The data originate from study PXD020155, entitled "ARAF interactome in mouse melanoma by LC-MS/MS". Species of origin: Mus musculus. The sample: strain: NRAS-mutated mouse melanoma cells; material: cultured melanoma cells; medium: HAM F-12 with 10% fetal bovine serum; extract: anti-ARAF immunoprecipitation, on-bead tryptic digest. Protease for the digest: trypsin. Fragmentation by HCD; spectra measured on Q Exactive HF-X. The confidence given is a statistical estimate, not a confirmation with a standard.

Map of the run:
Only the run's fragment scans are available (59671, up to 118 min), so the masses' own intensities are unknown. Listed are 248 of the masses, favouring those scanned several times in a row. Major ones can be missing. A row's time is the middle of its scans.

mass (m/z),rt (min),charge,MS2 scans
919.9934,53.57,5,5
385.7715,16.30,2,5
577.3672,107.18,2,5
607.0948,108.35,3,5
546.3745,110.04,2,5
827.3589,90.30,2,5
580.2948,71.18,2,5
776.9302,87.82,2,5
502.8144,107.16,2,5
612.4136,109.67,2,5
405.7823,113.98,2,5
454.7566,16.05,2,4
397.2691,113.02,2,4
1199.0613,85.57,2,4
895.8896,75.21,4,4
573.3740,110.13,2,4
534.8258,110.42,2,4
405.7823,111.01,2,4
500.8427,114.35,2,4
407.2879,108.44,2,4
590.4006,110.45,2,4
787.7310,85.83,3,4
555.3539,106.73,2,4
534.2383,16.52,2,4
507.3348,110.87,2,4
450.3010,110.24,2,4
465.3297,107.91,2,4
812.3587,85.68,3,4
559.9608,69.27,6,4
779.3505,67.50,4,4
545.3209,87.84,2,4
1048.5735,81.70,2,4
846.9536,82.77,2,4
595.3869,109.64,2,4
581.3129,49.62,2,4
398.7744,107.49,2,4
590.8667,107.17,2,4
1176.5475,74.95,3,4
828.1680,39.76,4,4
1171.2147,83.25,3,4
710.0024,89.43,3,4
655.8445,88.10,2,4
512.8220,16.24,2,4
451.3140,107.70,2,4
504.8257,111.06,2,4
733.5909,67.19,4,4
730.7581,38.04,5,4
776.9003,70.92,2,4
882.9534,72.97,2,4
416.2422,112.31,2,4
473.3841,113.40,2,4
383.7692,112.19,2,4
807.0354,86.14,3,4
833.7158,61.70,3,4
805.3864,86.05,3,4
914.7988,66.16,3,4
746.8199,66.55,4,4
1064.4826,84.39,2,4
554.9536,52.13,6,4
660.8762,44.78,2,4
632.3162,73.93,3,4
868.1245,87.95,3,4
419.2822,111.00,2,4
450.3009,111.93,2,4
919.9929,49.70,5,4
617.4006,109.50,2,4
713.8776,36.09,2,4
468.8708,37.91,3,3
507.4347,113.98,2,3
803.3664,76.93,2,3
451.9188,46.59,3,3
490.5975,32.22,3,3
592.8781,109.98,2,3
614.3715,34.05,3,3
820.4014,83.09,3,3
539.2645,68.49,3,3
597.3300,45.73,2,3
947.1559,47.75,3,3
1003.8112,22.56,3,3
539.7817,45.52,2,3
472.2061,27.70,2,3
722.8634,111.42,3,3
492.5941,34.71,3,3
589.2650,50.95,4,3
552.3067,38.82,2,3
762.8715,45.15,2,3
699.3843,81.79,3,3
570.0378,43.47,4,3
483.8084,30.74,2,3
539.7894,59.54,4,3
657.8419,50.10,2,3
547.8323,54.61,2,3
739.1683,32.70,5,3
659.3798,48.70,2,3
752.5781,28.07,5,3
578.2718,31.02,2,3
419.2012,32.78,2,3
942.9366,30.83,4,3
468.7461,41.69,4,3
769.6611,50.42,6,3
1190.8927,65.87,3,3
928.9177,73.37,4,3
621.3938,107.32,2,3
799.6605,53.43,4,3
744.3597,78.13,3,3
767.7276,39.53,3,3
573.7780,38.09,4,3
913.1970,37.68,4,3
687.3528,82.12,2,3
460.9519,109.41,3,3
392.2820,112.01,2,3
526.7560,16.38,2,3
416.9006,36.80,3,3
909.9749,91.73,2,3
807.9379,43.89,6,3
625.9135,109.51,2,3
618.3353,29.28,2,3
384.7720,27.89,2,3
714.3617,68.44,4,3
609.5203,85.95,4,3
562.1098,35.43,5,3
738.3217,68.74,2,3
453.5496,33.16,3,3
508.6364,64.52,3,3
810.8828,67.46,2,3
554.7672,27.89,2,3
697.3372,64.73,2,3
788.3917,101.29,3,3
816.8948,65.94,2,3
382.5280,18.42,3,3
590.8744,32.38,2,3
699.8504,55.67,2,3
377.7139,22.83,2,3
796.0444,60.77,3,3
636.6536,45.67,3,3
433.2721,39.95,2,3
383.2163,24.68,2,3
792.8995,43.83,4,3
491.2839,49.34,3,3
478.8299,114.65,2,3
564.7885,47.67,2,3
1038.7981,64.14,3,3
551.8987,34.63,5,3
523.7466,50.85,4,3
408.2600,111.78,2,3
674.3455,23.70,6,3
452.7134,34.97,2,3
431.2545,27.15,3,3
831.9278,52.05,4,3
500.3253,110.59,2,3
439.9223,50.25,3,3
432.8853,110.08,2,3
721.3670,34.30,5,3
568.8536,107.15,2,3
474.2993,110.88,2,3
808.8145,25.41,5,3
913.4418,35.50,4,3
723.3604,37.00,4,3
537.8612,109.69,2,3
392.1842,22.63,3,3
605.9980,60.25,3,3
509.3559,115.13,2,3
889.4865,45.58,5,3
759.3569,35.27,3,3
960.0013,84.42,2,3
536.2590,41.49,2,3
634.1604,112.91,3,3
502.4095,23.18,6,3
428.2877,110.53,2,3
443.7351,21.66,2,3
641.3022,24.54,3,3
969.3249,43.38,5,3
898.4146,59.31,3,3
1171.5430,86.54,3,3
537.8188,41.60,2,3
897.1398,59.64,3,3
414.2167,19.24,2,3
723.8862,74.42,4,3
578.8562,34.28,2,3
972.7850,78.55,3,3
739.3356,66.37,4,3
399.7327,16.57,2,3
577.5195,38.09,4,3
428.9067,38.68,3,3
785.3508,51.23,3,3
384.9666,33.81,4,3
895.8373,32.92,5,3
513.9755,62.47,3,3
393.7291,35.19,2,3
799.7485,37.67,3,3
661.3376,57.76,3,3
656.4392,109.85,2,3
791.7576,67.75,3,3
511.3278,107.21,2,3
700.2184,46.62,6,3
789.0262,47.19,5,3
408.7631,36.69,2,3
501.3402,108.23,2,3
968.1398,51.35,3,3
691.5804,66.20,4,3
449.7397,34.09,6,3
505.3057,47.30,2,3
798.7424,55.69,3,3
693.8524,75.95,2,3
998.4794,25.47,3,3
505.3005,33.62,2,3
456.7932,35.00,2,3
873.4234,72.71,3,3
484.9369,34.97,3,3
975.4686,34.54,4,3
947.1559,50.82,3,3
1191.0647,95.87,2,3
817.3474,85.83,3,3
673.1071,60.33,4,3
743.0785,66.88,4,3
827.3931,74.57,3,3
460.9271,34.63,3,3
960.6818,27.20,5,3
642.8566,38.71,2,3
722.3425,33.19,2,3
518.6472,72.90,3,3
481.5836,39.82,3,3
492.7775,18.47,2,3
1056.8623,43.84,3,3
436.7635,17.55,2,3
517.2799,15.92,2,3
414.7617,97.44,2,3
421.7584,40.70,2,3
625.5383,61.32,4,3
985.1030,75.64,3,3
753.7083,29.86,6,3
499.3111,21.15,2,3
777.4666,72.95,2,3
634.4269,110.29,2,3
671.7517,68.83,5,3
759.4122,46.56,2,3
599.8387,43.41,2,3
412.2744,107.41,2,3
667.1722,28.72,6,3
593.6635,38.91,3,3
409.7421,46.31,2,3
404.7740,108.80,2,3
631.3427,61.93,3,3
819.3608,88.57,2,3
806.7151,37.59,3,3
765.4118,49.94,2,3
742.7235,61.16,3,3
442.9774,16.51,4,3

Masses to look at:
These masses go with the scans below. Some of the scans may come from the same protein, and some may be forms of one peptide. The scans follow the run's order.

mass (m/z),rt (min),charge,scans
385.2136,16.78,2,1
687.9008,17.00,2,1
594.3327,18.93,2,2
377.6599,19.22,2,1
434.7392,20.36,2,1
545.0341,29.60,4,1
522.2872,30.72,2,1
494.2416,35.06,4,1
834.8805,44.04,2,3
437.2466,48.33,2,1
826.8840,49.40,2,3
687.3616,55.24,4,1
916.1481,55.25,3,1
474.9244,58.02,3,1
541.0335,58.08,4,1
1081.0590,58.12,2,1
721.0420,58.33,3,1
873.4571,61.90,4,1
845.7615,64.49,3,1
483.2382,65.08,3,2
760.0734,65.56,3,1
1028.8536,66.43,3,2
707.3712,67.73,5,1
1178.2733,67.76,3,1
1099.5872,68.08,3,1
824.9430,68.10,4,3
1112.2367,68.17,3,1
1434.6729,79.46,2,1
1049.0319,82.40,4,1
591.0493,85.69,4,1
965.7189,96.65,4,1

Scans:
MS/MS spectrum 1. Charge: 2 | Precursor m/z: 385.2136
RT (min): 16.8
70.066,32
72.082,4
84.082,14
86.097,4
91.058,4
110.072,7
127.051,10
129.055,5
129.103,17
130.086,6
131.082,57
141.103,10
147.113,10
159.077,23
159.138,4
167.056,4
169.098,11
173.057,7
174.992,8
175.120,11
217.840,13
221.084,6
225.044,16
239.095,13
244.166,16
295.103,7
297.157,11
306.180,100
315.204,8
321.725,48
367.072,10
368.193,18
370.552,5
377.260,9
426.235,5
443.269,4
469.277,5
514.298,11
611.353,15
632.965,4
First choice: SAPAQAPK (0.99)
Peak identities: 70.066: immonium P; 84.082: immonium K-NH3; 129.103: y1-H2O; 130.086: y1-NH3; 131.082: a2; 141.103: internal AP-CO; 147.113: y1; 159.077: b2; 169.098: internal AP; 244.166: y2; 297.157: internal PAQ; 306.180: y6^2+; 315.204: y3; 368.193: internal APAQ; 426.235: y4-NH3; 514.298: y5; 611.353: y6

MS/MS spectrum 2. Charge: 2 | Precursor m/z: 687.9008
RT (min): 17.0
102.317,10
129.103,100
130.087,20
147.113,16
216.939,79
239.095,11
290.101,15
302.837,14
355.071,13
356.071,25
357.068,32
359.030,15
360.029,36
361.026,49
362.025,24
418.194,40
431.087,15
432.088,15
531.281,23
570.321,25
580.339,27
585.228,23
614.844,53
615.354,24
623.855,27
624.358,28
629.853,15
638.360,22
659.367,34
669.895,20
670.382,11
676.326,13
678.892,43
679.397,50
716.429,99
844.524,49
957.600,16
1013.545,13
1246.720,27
First choice: KSSDIKPGLSSKK (0.99)
Peak identities: 129.103: y1-H2O; 130.087: y1-NH3; 147.113: y1; 418.194: b4; 531.281: b5; 570.321: internal PGLSSK; 580.339: y11^2+; 614.844: b12^2+; 623.855: y12^2+; 624.358: y12^2+ iso1; 659.367: b6; 678.892: parent-H2O^2+; 679.397: parent-NH3^2+; 716.429: y7; 844.524: y8; 957.600: y9; 1013.545: b10; 1246.720: y12

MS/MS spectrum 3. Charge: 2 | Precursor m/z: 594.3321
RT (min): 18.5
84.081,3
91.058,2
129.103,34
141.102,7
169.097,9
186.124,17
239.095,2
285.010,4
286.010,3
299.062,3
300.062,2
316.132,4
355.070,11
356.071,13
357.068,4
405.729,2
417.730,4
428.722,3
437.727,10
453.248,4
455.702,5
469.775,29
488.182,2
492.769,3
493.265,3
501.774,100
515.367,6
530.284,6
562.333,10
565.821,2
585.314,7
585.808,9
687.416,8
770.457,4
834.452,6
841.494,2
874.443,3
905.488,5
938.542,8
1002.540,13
First choice: GKPAM(+15.99)GDVLRK (0.99)
Peak identities: 84.081: immonium K-NH3; 129.103: y1-H2O; 169.097: b2-NH3; 186.124: b2; 316.132: internal PAM(+15.99); 417.730: y7^2+; 453.248: y8^2+; 469.775: y9-CH4SO^2+; 488.182: internal PAM(+15.99)GD; 492.769: y9-H2O^2+; 493.265: y9-NH3^2+; 501.774: y9^2+; 515.367: y4; 562.333: parent-CH4SO^2+; 565.821: y10^2+; 687.416: y6; 770.457: y7-CH4SO; 834.452: y7; 841.494: y8-CH4SO; 905.488: y8; 938.542: y9-CH4SO; 1002.540: y9

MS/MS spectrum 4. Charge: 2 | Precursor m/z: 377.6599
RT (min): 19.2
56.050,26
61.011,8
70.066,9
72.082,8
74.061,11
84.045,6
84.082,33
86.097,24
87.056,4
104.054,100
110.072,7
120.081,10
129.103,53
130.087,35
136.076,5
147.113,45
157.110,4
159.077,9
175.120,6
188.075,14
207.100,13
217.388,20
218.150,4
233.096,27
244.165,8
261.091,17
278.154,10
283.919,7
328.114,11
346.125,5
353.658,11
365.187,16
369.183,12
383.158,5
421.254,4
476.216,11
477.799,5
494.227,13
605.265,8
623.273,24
First choice: MESMVSA (0.35)
Peak identities: 72.082: immonium V; 84.045: immonium E-H2O; 104.054: immonium M; 159.077: y2-H2O; 233.096: a2; 261.091: b2; 476.216: y5-H2O; 494.227: y5; 605.265: y6-H2O; 623.273: y6

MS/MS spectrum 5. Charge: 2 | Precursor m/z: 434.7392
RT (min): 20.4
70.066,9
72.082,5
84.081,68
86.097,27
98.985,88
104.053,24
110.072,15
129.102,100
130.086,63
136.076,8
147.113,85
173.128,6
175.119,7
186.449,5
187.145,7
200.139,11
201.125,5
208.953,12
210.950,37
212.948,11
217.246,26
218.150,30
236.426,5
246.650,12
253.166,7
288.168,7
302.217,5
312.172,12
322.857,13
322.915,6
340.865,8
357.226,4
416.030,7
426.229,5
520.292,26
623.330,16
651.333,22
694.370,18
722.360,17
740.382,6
First choice: IRSYMAK (0.95)
Peak identities: 84.081: immonium K-NH3; 86.097: immonium L/I; 104.053: immonium M; 129.102: y1-H2O; 130.086: y1-NH3; 136.076: immonium Y; 147.113: y1; 200.139: y2-H2O; 201.125: y2-NH3; 218.150: y2; 253.166: b2-NH3; 357.226: b3; 426.229: parent-NH3^2+; 520.292: b4; 651.333: b5; 694.370: a6; 722.360: b6

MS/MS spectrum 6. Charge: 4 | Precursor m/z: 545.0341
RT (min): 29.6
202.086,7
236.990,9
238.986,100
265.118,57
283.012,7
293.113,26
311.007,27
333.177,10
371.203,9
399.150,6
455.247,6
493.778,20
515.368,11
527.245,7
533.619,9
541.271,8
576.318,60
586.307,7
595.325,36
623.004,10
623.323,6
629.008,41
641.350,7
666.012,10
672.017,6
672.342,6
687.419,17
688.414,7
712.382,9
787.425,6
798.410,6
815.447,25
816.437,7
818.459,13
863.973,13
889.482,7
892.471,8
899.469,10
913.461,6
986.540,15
First choice: YETGPGGTSRGKPAMGDVLRK (0.99)
Peak identities: 265.118: a2; 293.113: b2; 493.778: y9^2+; 515.368: y4; 576.318: y17^3+; 595.325: y18^3+; 629.008: y19^3+; 672.017: y20^3+; 687.419: y6; 815.447: y16^2+; 818.459: y7; 863.973: y17^2+; 889.482: y8; 892.471: y18^2+; 986.540: y9

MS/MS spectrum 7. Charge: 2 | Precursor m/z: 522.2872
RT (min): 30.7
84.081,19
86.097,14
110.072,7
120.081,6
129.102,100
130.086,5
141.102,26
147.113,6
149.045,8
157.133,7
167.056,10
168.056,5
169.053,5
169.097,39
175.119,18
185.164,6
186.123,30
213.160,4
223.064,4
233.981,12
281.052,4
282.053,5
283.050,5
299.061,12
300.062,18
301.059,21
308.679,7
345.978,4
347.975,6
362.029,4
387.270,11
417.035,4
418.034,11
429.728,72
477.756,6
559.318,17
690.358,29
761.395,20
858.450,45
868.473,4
Against scan 3, this peptide measures about 144.09 Da lighter. Recurring here: that scan's b2. Moved by the same mass, divided by the ion's charge: scan 3's y7 to 690.358 (y6 here), y8 to 761.395 (y7 here), y9 to 858.450 (y8 here), y9^2+ to 429.728 (y8^2+ here).
First choice: GKPAMGDVLR (0.99)
Peak identities: 84.081: immonium K-NH3; 86.097: immonium L/I; 169.097: b2-NH3; 175.119: y1; 185.164: internal VL-CO; 186.123: b2; 213.160: internal VL; 387.270: y3; 429.728: y8^2+; 559.318: y5; 690.358: y6; 761.395: y7; 858.450: y8

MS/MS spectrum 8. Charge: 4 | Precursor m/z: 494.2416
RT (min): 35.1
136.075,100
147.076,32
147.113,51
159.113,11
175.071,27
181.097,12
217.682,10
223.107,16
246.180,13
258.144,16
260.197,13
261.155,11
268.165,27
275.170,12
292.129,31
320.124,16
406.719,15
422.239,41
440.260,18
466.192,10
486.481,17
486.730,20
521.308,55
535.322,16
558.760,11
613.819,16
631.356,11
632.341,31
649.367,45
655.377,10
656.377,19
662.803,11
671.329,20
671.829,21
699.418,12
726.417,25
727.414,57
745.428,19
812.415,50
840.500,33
First choice: unknown

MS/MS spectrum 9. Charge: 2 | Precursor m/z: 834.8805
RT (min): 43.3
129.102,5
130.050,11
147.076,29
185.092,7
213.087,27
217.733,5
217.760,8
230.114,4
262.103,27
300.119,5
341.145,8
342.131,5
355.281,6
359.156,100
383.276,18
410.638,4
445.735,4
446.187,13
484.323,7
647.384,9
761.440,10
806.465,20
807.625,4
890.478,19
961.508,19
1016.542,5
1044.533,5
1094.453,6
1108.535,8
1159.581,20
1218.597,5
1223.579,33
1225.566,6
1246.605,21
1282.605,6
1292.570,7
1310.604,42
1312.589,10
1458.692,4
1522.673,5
First choice: RIITYNEAM(+15.99)DSPDQ (0.99)
Peak identities: 130.050: y1-NH3; 147.076: y1; 185.092: internal SP; 213.087: internal PD; 262.103: y2; 300.119: internal DSP; 341.145: y3-H2O; 342.131: y3-NH3; 355.281: a3; 359.156: y3; 383.276: b3; 445.735: b7^2+; 446.187: y4; 484.323: b4; 647.384: b5; 761.440: b6; 890.478: b7; 961.508: b8; 1108.535: b9; 1223.579: b10; 1246.605: b11-CH4SO; 1282.605: a11; 1292.570: b11-H2O; 1310.604: b11; 1458.692: b13-CH4SO; 1522.673: b13

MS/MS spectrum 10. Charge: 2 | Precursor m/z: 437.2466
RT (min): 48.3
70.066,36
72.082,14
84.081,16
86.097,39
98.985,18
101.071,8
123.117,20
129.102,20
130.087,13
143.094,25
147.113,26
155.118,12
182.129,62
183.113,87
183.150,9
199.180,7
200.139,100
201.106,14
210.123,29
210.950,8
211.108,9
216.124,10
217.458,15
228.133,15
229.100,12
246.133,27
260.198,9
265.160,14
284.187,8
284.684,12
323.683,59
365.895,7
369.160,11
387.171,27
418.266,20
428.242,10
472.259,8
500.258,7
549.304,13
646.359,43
First choice: QVPMSALK (0.99)
Peak identities: 70.066: immonium P; 72.082: immonium V; 84.081: immonium K-NH3; 86.097: immonium L/I; 101.071: a1; 129.102: y1-H2O; 130.087: y1-NH3; 147.113: y1; 200.139: a2; 201.106: internal PM-CO; 210.123: b2-H2O; 211.108: b2-NH3; 228.133: b2; 229.100: internal PM; 260.198: y2; 323.683: y6^2+; 387.171: internal PMSA; 418.266: y4; 428.242: parent-H2O^2+; 549.304: y5; 646.359: y6

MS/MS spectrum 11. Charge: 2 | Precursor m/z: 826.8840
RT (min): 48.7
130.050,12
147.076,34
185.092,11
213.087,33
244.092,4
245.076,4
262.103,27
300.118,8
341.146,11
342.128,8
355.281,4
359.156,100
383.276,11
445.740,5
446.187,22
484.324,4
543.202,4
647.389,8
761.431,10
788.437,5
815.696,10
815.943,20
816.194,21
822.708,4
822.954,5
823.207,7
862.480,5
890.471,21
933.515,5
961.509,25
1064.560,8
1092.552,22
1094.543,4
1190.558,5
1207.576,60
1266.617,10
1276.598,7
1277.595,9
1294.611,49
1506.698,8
Compared with scan 9, this peptide measures about 15.99 Da lighter. Recurring here: scan 9's b6, b7, b7^2+, b8, y1, y2, y3 and y4. Shifted by that mass: that scan's b9 to 1092.552, b10 to 1207.576, b11 to 1294.611, b13 to 1506.698.
First choice: RIITYNEAMDSPDQ (0.99)
Peak identities: 130.050: y1-NH3; 147.076: y1; 185.092: internal SP; 213.087: internal PD; 244.092: y2-H2O; 245.076: y2-NH3; 262.103: y2; 300.118: internal DSP; 341.146: y3-H2O; 342.128: y3-NH3; 355.281: a3; 359.156: y3; 383.276: b3; 445.740: b7^2+; 446.187: y4; 484.324: b4; 543.202: y5-H2O; 647.389: b5; 761.431: b6; 862.480: a7; 890.471: b7; 933.515: a8; 961.509: b8; 1064.560: a9; 1092.552: b9; 1190.558: b10-NH3; 1207.576: b10; 1266.617: a11; 1276.598: b11-H2O; 1277.595: b11-H2O iso1; 1294.611: b11; 1506.698: b13

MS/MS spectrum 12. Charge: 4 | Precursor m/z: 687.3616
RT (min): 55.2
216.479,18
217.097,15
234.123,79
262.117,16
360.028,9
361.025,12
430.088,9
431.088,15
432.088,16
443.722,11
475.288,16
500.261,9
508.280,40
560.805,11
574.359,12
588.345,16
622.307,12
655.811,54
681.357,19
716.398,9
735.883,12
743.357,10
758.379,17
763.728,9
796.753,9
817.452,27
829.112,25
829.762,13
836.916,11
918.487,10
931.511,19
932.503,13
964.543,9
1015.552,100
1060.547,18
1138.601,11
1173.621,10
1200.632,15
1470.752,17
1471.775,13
First choice: NFPVGQRVLVDSSFGQPTTQGEVRK (0.90)
Peak identities: 234.123: a2; 262.117: b2; 508.280: y9^2+; 588.345: y5; 716.398: y6; 763.728: y21^3+; 796.753: y22^3+; 817.452: y7; 829.112: y23^3+; 918.487: y8; 1015.552: y9; 1200.632: y11
Likely also present: AAEDRSKQLEDELVSLQK [z=3] - 475.288: y4; 574.359: y5; 758.379: b7; 931.511: y8; 1060.547: y9

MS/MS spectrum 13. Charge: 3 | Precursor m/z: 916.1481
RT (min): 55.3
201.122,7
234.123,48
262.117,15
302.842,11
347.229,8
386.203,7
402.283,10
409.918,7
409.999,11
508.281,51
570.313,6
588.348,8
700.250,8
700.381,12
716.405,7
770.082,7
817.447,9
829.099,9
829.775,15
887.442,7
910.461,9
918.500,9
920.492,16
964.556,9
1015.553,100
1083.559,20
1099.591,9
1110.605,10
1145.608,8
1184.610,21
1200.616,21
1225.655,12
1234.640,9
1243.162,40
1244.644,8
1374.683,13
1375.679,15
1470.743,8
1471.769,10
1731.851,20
Same neutral mass as scan 12, in a different charge state and at about the same time. Shared peaks include scan 12's b2, y5, y6, y7, y8, y9, y9^2+ and y11.
First choice: NFPVGQRVLVDSSFGQPTTQGEVRK (0.90)
Peak identities: 234.123: a2; 262.117: b2; 402.283: y3; 508.281: y9^2+; 588.348: y5; 700.381: b13^2+; 716.405: y6; 817.447: y7; 910.461: parent-NH3^3+; 918.500: y8; 1015.553: y9; 1200.616: y11; 1225.655: b11; 1234.640: y23-NH3^2+; 1243.162: y23^2+; 1731.851: b16

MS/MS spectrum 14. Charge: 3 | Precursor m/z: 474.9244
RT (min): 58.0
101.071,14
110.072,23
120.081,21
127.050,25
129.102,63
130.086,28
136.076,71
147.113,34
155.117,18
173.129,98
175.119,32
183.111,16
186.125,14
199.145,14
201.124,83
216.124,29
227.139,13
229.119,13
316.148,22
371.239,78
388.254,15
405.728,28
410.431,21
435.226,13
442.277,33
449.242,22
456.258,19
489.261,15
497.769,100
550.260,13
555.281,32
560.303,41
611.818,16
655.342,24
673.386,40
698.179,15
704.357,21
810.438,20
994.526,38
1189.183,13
First choice: LSLDPSHIGDLQK (0.99)
Peak identities: 101.071: immonium Q; 110.072: immonium H; 129.102: y1-H2O; 130.086: y1-NH3; 147.113: y1; 173.129: a2; 183.111: b2-H2O; 201.124: b2; 229.119: internal LD; 316.148: internal SLD; 388.254: y3; 405.728: y7^2+; 449.242: y8^2+; 489.261: y9-NH3^2+; 497.769: y9^2+; 555.281: y10^2+; 560.303: y5; 611.818: y11^2+; 655.342: y12^2+; 673.386: y6; 810.438: y7; 994.526: y9

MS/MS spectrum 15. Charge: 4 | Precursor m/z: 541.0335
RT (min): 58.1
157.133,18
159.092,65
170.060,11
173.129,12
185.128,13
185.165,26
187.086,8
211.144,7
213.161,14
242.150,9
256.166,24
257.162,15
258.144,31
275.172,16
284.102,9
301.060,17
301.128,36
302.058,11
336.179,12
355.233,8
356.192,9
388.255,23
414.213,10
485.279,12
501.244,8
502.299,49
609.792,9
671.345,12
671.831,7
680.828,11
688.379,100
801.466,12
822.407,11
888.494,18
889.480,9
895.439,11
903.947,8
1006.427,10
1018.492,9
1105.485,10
First choice: AAIVYHTKEMESIWNLQK (0.99)
Peak identities: 157.133: internal AI-CO; 159.092: immonium W; 185.128: internal AI; 185.165: internal IV-CO; 213.161: internal IV; 242.150: internal LQ; 256.166: b3; 257.162: y2-H2O; 258.144: y2-NH3; 275.172: y2; 301.128: internal YH; 336.179: y5-NH3^2+; 355.233: b4; 356.192: internal NLQ; 388.255: y3; 414.213: internal IWN; 501.244: internal VYHT; 502.299: y4; 671.345: y5-NH3; 671.831: b12-H2O^2+; 680.828: b12^2+; 688.379: y5; 801.466: y6; 822.407: y13^2+; 888.494: y7; 895.439: y14-NH3^2+; 903.947: y14^2+

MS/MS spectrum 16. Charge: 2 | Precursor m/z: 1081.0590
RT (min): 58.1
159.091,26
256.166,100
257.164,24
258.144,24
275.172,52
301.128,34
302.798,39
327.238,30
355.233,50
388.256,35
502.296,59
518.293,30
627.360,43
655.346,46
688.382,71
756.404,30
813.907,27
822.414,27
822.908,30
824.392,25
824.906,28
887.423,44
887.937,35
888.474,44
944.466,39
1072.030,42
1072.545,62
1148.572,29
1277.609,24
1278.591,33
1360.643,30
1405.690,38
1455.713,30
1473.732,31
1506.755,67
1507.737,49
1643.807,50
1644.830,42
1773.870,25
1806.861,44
The same neutral mass as scan 15, at another charge and at about the same time. Shared peaks include scan 15's b3, b4, y2, y3, y4, y5 and y13^2+.
First choice: AAIVYHTKEMESIWNLQK (0.99)
Peak identities: 159.091: immonium W; 256.166: b3; 258.144: y2-NH3; 275.172: y2; 301.128: internal YH; 327.238: a4; 355.233: b4; 388.256: y3; 502.296: y4; 518.293: b5; 627.360: a6; 655.346: b6; 688.382: y5; 756.404: b7; 813.907: y13-NH3^2+; 822.414: y13^2+; 887.423: b15^2+; 944.466: y15-H2O^2+; 1072.545: parent-NH3^2+; 1148.572: y9; 1277.609: y10; 1360.643: b12; 1405.690: y11; 1455.713: b13-H2O; 1473.732: b13; 1506.755: y12; 1643.807: y13; 1773.870: b15; 1806.861: y14

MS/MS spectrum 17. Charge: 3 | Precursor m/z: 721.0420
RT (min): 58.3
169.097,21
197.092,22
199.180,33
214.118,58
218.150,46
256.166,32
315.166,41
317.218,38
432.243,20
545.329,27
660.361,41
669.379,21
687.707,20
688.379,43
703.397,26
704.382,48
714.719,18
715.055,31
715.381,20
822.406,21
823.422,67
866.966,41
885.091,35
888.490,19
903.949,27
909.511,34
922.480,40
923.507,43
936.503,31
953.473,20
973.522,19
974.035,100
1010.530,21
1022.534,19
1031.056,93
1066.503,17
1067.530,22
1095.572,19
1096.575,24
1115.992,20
Same neutral mass as scan 15, at another charge and at about the same time. Recurring here: that scan's b3, y5, y7, y13^2+ and y14^2+.
First choice: AAIVYHTKEMESIWNLQK (0.90)
Peak identities: 256.166: b3; 688.379: y5; 822.406: y13^2+; 888.490: y7; 903.949: y14^2+; 953.473: y15^2+

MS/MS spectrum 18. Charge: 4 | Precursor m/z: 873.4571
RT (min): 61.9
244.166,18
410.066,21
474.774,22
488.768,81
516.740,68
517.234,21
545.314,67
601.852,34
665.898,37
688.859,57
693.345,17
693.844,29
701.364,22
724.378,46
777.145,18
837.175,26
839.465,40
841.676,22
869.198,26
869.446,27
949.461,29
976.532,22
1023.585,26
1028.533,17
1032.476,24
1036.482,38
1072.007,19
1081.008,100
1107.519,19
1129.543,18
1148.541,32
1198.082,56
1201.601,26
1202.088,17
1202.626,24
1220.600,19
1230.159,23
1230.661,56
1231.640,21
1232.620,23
First choice: RTSPQVLGHILKPGTTESGALSLDPSHIGDLQK + a potassium ion in place of a proton (+37.956 Da) (site open) (0.40)
Peak identities: 488.768: b9^2+; 516.740: y9^2+; 545.314: b10^2+; 601.852: b11^2+; 665.898: b12^2+; 693.345: y6-H2O; 839.465: b8; 869.198: parent-NH3^4+; 869.446: parent-NH3^4+ iso1; 976.532: b9; 1032.476: y9; 1072.007: y21-H2O^2+; 1081.008: y21^2+; 1201.601: y23^2+; 1230.159: b24^2+; 1230.661: b24^2+ iso1

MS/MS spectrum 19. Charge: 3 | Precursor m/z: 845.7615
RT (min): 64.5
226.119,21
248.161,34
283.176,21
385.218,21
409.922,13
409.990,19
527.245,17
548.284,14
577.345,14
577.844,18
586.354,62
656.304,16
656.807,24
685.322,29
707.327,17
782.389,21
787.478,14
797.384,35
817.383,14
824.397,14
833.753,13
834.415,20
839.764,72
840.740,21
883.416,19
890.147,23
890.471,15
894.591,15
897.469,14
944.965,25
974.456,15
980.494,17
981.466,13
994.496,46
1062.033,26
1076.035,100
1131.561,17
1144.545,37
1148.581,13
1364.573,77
First choice: GLERNDSWGSFDLRAAIVYHTK (0.90)
Peak identities: 248.161: y2; 385.218: y3; 548.284: y4; 577.345: y10-H2O^2+; 577.844: y10-NH3^2+; 586.354: y10^2+; 685.322: b6; 817.383: b14^2+; 839.764: parent-H2O^3+; 944.965: b17^2+; 994.496: b18^2+; 1076.035: b19^2+; 1144.545: b20^2+; 1364.573: b12

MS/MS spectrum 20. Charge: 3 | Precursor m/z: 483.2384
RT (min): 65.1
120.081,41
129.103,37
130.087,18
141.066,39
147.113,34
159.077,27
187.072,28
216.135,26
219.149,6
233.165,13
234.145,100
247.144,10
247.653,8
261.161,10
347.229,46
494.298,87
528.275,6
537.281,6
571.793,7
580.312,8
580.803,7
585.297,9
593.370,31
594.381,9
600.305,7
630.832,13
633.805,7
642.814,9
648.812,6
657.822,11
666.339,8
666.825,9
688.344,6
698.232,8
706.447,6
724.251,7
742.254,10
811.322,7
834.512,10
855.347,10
First choice: unidentified

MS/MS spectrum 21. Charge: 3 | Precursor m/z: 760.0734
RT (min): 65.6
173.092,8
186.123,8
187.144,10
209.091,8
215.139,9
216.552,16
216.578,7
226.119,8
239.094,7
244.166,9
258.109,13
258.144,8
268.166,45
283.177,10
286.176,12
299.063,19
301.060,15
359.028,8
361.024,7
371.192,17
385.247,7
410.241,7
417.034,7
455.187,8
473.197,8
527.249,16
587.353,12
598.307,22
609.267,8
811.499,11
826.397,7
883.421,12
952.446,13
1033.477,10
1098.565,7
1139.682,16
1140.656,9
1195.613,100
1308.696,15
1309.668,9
First choice: ATLVSQGAEIIPSGTEHPVFPK (0.90)
Peak identities: 173.092: b2; 187.144: internal TL-CO; 215.139: internal TL; 244.166: y2; 258.109: internal GAE; 268.166: b3-H2O; 286.176: b3; 371.192: internal GAEI; 385.247: b4; 587.353: y5; 598.307: y11^2+; 609.267: internal PSGTEH; 1098.565: y10; 1195.613: y11; 1308.696: y12

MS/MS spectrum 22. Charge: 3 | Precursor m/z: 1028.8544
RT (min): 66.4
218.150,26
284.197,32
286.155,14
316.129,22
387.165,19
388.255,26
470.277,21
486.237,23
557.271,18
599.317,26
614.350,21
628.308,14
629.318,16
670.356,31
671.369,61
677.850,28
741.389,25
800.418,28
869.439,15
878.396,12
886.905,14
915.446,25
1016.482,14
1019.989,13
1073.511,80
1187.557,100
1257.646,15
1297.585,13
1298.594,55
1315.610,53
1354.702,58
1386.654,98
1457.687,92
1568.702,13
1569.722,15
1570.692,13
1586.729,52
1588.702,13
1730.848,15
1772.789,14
First choice: HASAAASKEDSWTLFKPPPVFPVDNSSAK (0.60)
Peak identities: 218.150: y2; 629.318: y12^2+; 677.850: y13^2+; 1257.646: y12; 1354.702: y13; 1730.848: b16
Likely also present: LAVWEAAQNGTDEGPEGLAK [z=2] - 284.197: b3; 388.255: y4; 470.277: b4; 599.317: b5; 614.350: y6; 670.356: b6; 671.369: y7; 741.389: b7; 800.418: y8; 915.446: y9; 1016.482: y10; 1073.511: y11; 1187.557: y12; 1315.610: y13; 1386.654: y14; 1457.687: y15; 1586.729: y16

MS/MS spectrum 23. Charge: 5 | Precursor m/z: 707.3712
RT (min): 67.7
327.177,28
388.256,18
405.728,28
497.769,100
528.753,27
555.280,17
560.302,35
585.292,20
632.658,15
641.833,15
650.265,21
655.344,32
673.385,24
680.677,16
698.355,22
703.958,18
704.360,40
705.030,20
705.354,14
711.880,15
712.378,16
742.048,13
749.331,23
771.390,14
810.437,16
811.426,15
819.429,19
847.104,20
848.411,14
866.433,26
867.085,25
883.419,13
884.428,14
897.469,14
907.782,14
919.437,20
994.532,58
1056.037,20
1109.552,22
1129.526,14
Relative to scan 14, the neutral mass is about 2110.07 Da heavier. Recurring here: scan 14's y5, y6, y7, y7^2+, y9, y9^2+, y10^2+ and y12^2+.
First choice: RTS(+79.97)PQVLGHILKPGTTESGALSLDPSHIGDLQK (0.90); RT(+79.97)SPQVLGHILKPGTTESGALSLDPSHIGDLQK (0.10)
Peak identities (best match): 327.177: b3-H3PO4; 388.256: y3; 405.728: y7^2+; 497.769: y9^2+; 528.753: b9^2+; 555.280: y10^2+; 560.302: y5; 585.292: b10^2+; 632.658: b17^3+; 641.833: b11^2+; 650.265: b5; 655.344: y12^2+; 673.385: y6; 680.677: b19^3+; 703.958: parent-NH3^5+; 704.360: b20^3+; 711.880: y13^2+; 712.378: y13^2+ iso1; 742.048: b21^3+; 749.331: b6; 810.437: y7; 819.429: y16^2+; 847.104: b24^3+; 897.469: y8; 919.437: b8; 994.532: y9; 1056.037: b20^2+; 1109.552: y10

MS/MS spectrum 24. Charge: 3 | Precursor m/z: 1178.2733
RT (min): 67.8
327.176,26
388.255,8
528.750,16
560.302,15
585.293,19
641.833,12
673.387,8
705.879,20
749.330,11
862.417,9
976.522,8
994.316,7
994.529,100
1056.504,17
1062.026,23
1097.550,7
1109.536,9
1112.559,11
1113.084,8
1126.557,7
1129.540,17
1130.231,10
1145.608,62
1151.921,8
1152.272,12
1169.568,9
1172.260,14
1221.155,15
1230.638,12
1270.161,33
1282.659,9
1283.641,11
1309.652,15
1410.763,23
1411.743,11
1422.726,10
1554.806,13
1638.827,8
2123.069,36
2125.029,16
Same neutral mass as scan 23, in a different charge state and at about the same time. The peaks in common include scan 23's b6, b9^2+, b10^2+, b11^2+, y3, y5, y6 and y9.
First choice: RTS(+79.97)PQVLGHILKPGTTESGALSLDPSHIGDLQK (0.80); RT(+79.97)SPQVLGHILKPGTTESGALSLDPSHIGDLQK (0.05)
Peak identities (best match): 327.176: b3-H3PO4; 388.255: y3; 528.750: b9^2+; 560.302: y5; 585.293: b10^2+; 641.833: b11^2+; 673.387: y6; 705.879: b12^2+; 749.330: b6; 862.417: b7; 976.522: y9-H2O; 994.529: y9; 1056.504: b9; 1062.026: y21^2+; 1112.559: b21^2+; 1145.608: parent-H3PO4^3+; 1169.568: b10; 1172.260: parent-H2O^3+; 1221.155: b24-H3PO4^2+; 1230.638: y24-NH3^2+; 1270.161: b24^2+; 1282.659: b11; 1309.652: y12; 1410.763: b12; 2123.069: y21

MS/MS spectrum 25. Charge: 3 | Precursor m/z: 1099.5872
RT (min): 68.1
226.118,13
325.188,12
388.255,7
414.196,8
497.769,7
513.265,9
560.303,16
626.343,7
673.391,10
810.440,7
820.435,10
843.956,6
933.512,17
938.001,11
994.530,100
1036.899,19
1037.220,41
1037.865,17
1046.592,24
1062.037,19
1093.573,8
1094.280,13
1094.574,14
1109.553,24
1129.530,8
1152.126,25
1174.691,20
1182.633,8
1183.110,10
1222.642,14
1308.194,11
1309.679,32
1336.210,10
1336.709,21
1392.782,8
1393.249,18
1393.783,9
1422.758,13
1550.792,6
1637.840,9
Compared with scan 14, this peptide measures about 1873.99 Da heavier. The peaks in common include that scan's y3, y5, y6, y7, y9 and y9^2+.
First choice: TSPQVLGHILKPGTTESGALSLDPSHIGDLQK (0.99)
Peak identities: 226.118: internal PQ; 325.188: internal PQV; 388.255: y3; 414.196: b4; 497.769: y9^2+; 513.265: b5; 560.303: y5; 626.343: b6; 673.391: y6; 810.440: y7; 820.435: b8; 933.512: b9; 938.001: b19^2+; 994.530: y9; 1036.899: y30^3+; 1046.592: b10; 1062.037: y21^2+; 1093.573: parent-H2O^3+; 1109.553: y10; 1152.126: b23^2+; 1174.691: b11; 1182.633: y23^2+; 1222.642: y11; 1309.679: y12; 1336.210: y26^2+; 1336.709: y26^2+ iso1; 1422.758: y13; 1550.792: y15; 1637.840: y16

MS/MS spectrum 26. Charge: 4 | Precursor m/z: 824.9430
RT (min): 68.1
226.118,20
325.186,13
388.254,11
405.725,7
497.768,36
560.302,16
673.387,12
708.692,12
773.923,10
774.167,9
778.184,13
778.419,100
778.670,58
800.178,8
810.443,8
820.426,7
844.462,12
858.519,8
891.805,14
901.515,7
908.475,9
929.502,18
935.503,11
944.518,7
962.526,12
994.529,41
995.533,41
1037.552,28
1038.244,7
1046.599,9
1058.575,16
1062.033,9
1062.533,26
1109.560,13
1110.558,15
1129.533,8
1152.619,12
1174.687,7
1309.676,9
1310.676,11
Same neutral mass as scan 25, in a different charge state and at about the same time. Recurring here: scan 25's y5, y6, y7, y9, y9^2+, y10, y12 and y21^2+.
First choice: TSPQVLGHILKPGTTESGALSLDPSHIGDLQK (0.90)
Peak identities: 325.186: internal PQV; 388.254: y3; 405.725: y7^2+; 497.768: y9^2+; 560.302: y5; 673.387: y6; 810.443: y7; 820.426: b8; 994.529: y9; 995.533: y9 iso1; 1046.599: b10; 1062.033: y21^2+; 1109.560: y10; 1110.558: y10 iso1; 1174.687: b11; 1309.676: y12; 1310.676: y12 iso1

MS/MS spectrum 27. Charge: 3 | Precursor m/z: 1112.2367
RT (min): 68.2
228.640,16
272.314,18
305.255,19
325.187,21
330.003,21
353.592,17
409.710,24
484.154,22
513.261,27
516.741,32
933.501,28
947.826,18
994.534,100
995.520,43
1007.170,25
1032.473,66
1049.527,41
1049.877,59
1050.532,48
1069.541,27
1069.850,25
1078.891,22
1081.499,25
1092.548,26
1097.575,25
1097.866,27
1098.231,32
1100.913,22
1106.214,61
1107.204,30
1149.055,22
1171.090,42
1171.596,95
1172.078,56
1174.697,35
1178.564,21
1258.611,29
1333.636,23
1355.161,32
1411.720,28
First choice: TSPQVLGHILKPGTTESGALSLDPSHIGDLQK plus a calcium ion in place of two protons (+37.947 Da), site not determined (0.40)
Peak identities: 325.187: internal PQV; 513.261: b5; 933.501: b9; 994.534: y9; 1032.473: y20^2+; 1106.214: parent-H2O^3+; 1171.090: b23^2+; 1171.596: b23^2+ iso1; 1174.697: b11; 1355.161: y26^2+; 1411.720: y27^2+

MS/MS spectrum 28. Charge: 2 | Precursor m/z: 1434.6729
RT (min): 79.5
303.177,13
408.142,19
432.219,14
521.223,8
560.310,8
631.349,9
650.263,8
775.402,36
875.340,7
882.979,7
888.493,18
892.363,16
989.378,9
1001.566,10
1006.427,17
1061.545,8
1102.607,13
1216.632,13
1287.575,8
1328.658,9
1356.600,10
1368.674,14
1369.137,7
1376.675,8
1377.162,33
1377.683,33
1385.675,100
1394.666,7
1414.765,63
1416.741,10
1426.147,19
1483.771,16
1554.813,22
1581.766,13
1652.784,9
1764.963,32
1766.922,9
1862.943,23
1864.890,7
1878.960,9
First choice: DYEIENQNPLAS(+79.97)PTNTLLGSAKEQR (0.98)
Peak identities: 303.177: y2; 408.142: b3; 432.219: y3; 521.223: b4; 560.310: y4; 631.349: y5; 650.263: b5; 775.402: y7; 875.340: b7-NH3; 882.979: y17-H3PO4^2+; 888.493: y8; 892.363: b7; 989.378: b8-NH3; 1001.566: y9; 1006.427: b8; 1102.607: y10; 1287.575: b11; 1356.600: b12-H3PO4; 1368.674: y24-NH3^2+; 1377.162: y24^2+; 1385.675: parent-H3PO4^2+; 1414.765: y13; 1426.147: parent-NH3^2+; 1483.771: y14-H3PO4; 1554.813: y15-H3PO4; 1581.766: y14; 1652.784: y15; 1764.963: y17-H3PO4; 1862.943: y17

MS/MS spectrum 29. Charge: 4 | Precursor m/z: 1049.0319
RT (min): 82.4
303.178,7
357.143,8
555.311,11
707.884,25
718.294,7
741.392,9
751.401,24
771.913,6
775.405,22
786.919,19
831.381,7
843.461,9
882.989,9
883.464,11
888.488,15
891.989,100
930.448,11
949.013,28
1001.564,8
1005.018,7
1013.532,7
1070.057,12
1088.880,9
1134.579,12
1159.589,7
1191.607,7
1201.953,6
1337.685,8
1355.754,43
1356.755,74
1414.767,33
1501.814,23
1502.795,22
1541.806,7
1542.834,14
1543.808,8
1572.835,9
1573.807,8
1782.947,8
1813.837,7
Compared with scan 28, the neutral mass is about 1324.77 Da heavier. Recurring here: scan 28's y2, y7, y8, y9 and y13.
First choice: ADTSSQGALVFLSKDYEIENQNPLASPTNTLLGSAKEQR (0.90)
Peak identities: 303.178: y2; 357.143: b4-H2O; 707.884: y13^2+; 718.294: b8; 751.401: y14^2+; 775.405: y7; 786.919: y15^2+; 831.381: b9; 843.461: y16^2+; 882.989: y17-H2O^2+; 883.464: y17-NH3^2+; 888.488: y8; 891.989: y17^2+; 930.448: b10; 949.013: y18^2+; 1001.564: y9; 1070.057: y20^2+; 1134.579: y21^2+; 1201.953: y33^3+; 1414.767: y13; 1501.814: y14; 1572.835: y15; 1782.947: y17

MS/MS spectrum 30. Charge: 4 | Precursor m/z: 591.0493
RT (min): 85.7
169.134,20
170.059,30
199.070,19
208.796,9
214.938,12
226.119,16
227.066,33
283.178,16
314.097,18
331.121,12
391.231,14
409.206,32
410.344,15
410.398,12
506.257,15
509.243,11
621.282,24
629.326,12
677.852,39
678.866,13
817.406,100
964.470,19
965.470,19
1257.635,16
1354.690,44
First choice: EDSWTLFKPPPVFPVDNSSAK (0.90)
Peak identities: 227.066: b2-H2O; 314.097: b3-H2O; 391.231: internal PPPV; 409.206: y8^2+; 506.257: y5; 621.282: y6; 629.326: y12^2+; 677.852: y13^2+; 817.406: y8; 964.470: y9; 965.470: y9 iso1; 1257.635: y12; 1354.690: y13

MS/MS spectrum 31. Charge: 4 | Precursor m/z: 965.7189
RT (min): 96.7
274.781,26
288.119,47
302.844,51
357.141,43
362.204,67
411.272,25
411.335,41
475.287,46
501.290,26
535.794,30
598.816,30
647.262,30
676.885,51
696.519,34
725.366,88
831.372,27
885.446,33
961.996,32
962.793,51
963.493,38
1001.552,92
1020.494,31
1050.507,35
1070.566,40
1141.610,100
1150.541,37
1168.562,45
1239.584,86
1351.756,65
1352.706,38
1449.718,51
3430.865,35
Compared with scan 29, this peptide measures about 333.25 Da lighter. Recurring here: that scan's b9. Moved by the same mass, divided by the ion's charge: that scan's y14 to 1168.562 (y11 here), y15 to 1239.584 (y12 here), y17 to 1449.718 (y14 here), y17^2+ to 725.366 (y14^2+ here).
First choice: ADTSSQGALVFLSKDYEIENQNPLAS(+79.97)PTNTLLGSAK (0.90)
Peak identities: 288.119: b3; 357.141: b4-H2O; 362.204: y4; 475.287: y5; 501.290: y10^2+; 535.794: y11-H3PO4^2+; 647.262: b7; 725.366: y14^2+; 831.372: b9; 963.493: b18^2+; 1001.552: y10; 1070.566: y11-H3PO4; 1141.610: y12-H3PO4; 1150.541: y11-H2O; 1168.562: y11; 1239.584: y12; 1351.756: y14-H3PO4; 1352.706: y13; 1449.718: y14

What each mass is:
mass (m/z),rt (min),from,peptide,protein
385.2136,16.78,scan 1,SAPAQAPK,Rpl29
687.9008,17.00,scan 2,KSSDIKPGLSSKK,Nufip2
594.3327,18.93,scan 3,GKPAM(+15.99)GDVLRK,Nufip2
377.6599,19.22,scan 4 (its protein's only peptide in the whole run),MESMVSA (only a guess),"Fto, if the peptide is right (rests on one peptide)"
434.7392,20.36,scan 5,IRSYMAK,Rpl29
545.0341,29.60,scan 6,YETGPGGTSRGKPAMGDVLRK,Nufip2
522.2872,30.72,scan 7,GKPAMGDVLR,Nufip2
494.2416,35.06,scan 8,unknown,-
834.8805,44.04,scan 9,RIITYNEAM(+15.99)DSPDQ,Nufip2
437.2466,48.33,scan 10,QVPMSALK,Nufip2
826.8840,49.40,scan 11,RIITYNEAMDSPDQ,Nufip2
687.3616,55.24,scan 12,NFPVGQRVLVDSSFGQPTTQGEVRK,Cpsf1
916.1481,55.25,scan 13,NFPVGQRVLVDSSFGQPTTQGEVRK,Cpsf1
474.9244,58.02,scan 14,LSLDPSHIGDLQK,Nufip2
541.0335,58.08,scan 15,AAIVYHTKEMESIWNLQK,Nufip2
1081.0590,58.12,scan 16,AAIVYHTKEMESIWNLQK,Nufip2
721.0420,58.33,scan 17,AAIVYHTKEMESIWNLQK,Nufip2
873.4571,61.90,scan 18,"RTSPQVLGHILKPGTTESGALSLDPSHIGDLQK, carrying a potassium ion in place of a proton (+37.956 Da) at an undetermined site (only a guess)","Nufip2, if the peptide is right"
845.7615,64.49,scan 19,GLERNDSWGSFDLRAAIVYHTK,Nufip2
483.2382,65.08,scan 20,unknown,-
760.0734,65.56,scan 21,ATLVSQGAEIIPSGTEHPVFPK,Nufip2
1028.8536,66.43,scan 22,HASAAASKEDSWTLFKPPPVFPVDNSSAK (uncertain),"Nufip2, if the peptide is right"
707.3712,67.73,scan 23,RTS(+79.97)PQVLGHILKPGTTESGALSLDPSHIGDLQK (site uncertain),Nufip2
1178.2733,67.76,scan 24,RTS(+79.97)PQVLGHILKPGTTESGALSLDPSHIGDLQK (site uncertain),Nufip2
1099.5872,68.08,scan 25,TSPQVLGHILKPGTTESGALSLDPSHIGDLQK,Nufip2
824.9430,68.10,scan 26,TSPQVLGHILKPGTTESGALSLDPSHIGDLQK,Nufip2
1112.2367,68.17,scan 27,"TSPQVLGHILKPGTTESGALSLDPSHIGDLQK plus a calcium ion in place of two protons (+37.947 Da), site not determined (only a guess)","Nufip2, if the peptide is right"
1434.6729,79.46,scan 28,DYEIENQNPLAS(+79.97)PTNTLLGSAKEQR,Nufip2
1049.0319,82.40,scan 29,ADTSSQGALVFLSKDYEIENQNPLASPTNTLLGSAKEQR,Nufip2
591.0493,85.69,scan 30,EDSWTLFKPPPVFPVDNSSAK,Nufip2
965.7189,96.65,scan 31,ADTSSQGALVFLSKDYEIENQNPLAS(+79.97)PTNTLLGSAK,Nufip2

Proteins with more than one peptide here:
- Scans 1 and 5: 2 peptides of Large ribosomal subunit protein eL29 (Rpl29, P47915). These scans cover residues 106-112 and 138-145 of its 160 residues.
- Scans 2, 3, 6, 7, 9, 10, 11, 14, 15, 16, 17, 19, 21, 23, 24, 25, 26, 28, 29, 30 and 31: 16 peptides of FMR1-interacting protein NUFIP2 (Nufip2, Q5F2E7). These scans cover residues 282-314, 331-351, 399-406, 540-561, 568-639, 643-674 and 679-692 of its 692 residues. Scans 18, 22 and 27 may belong here too.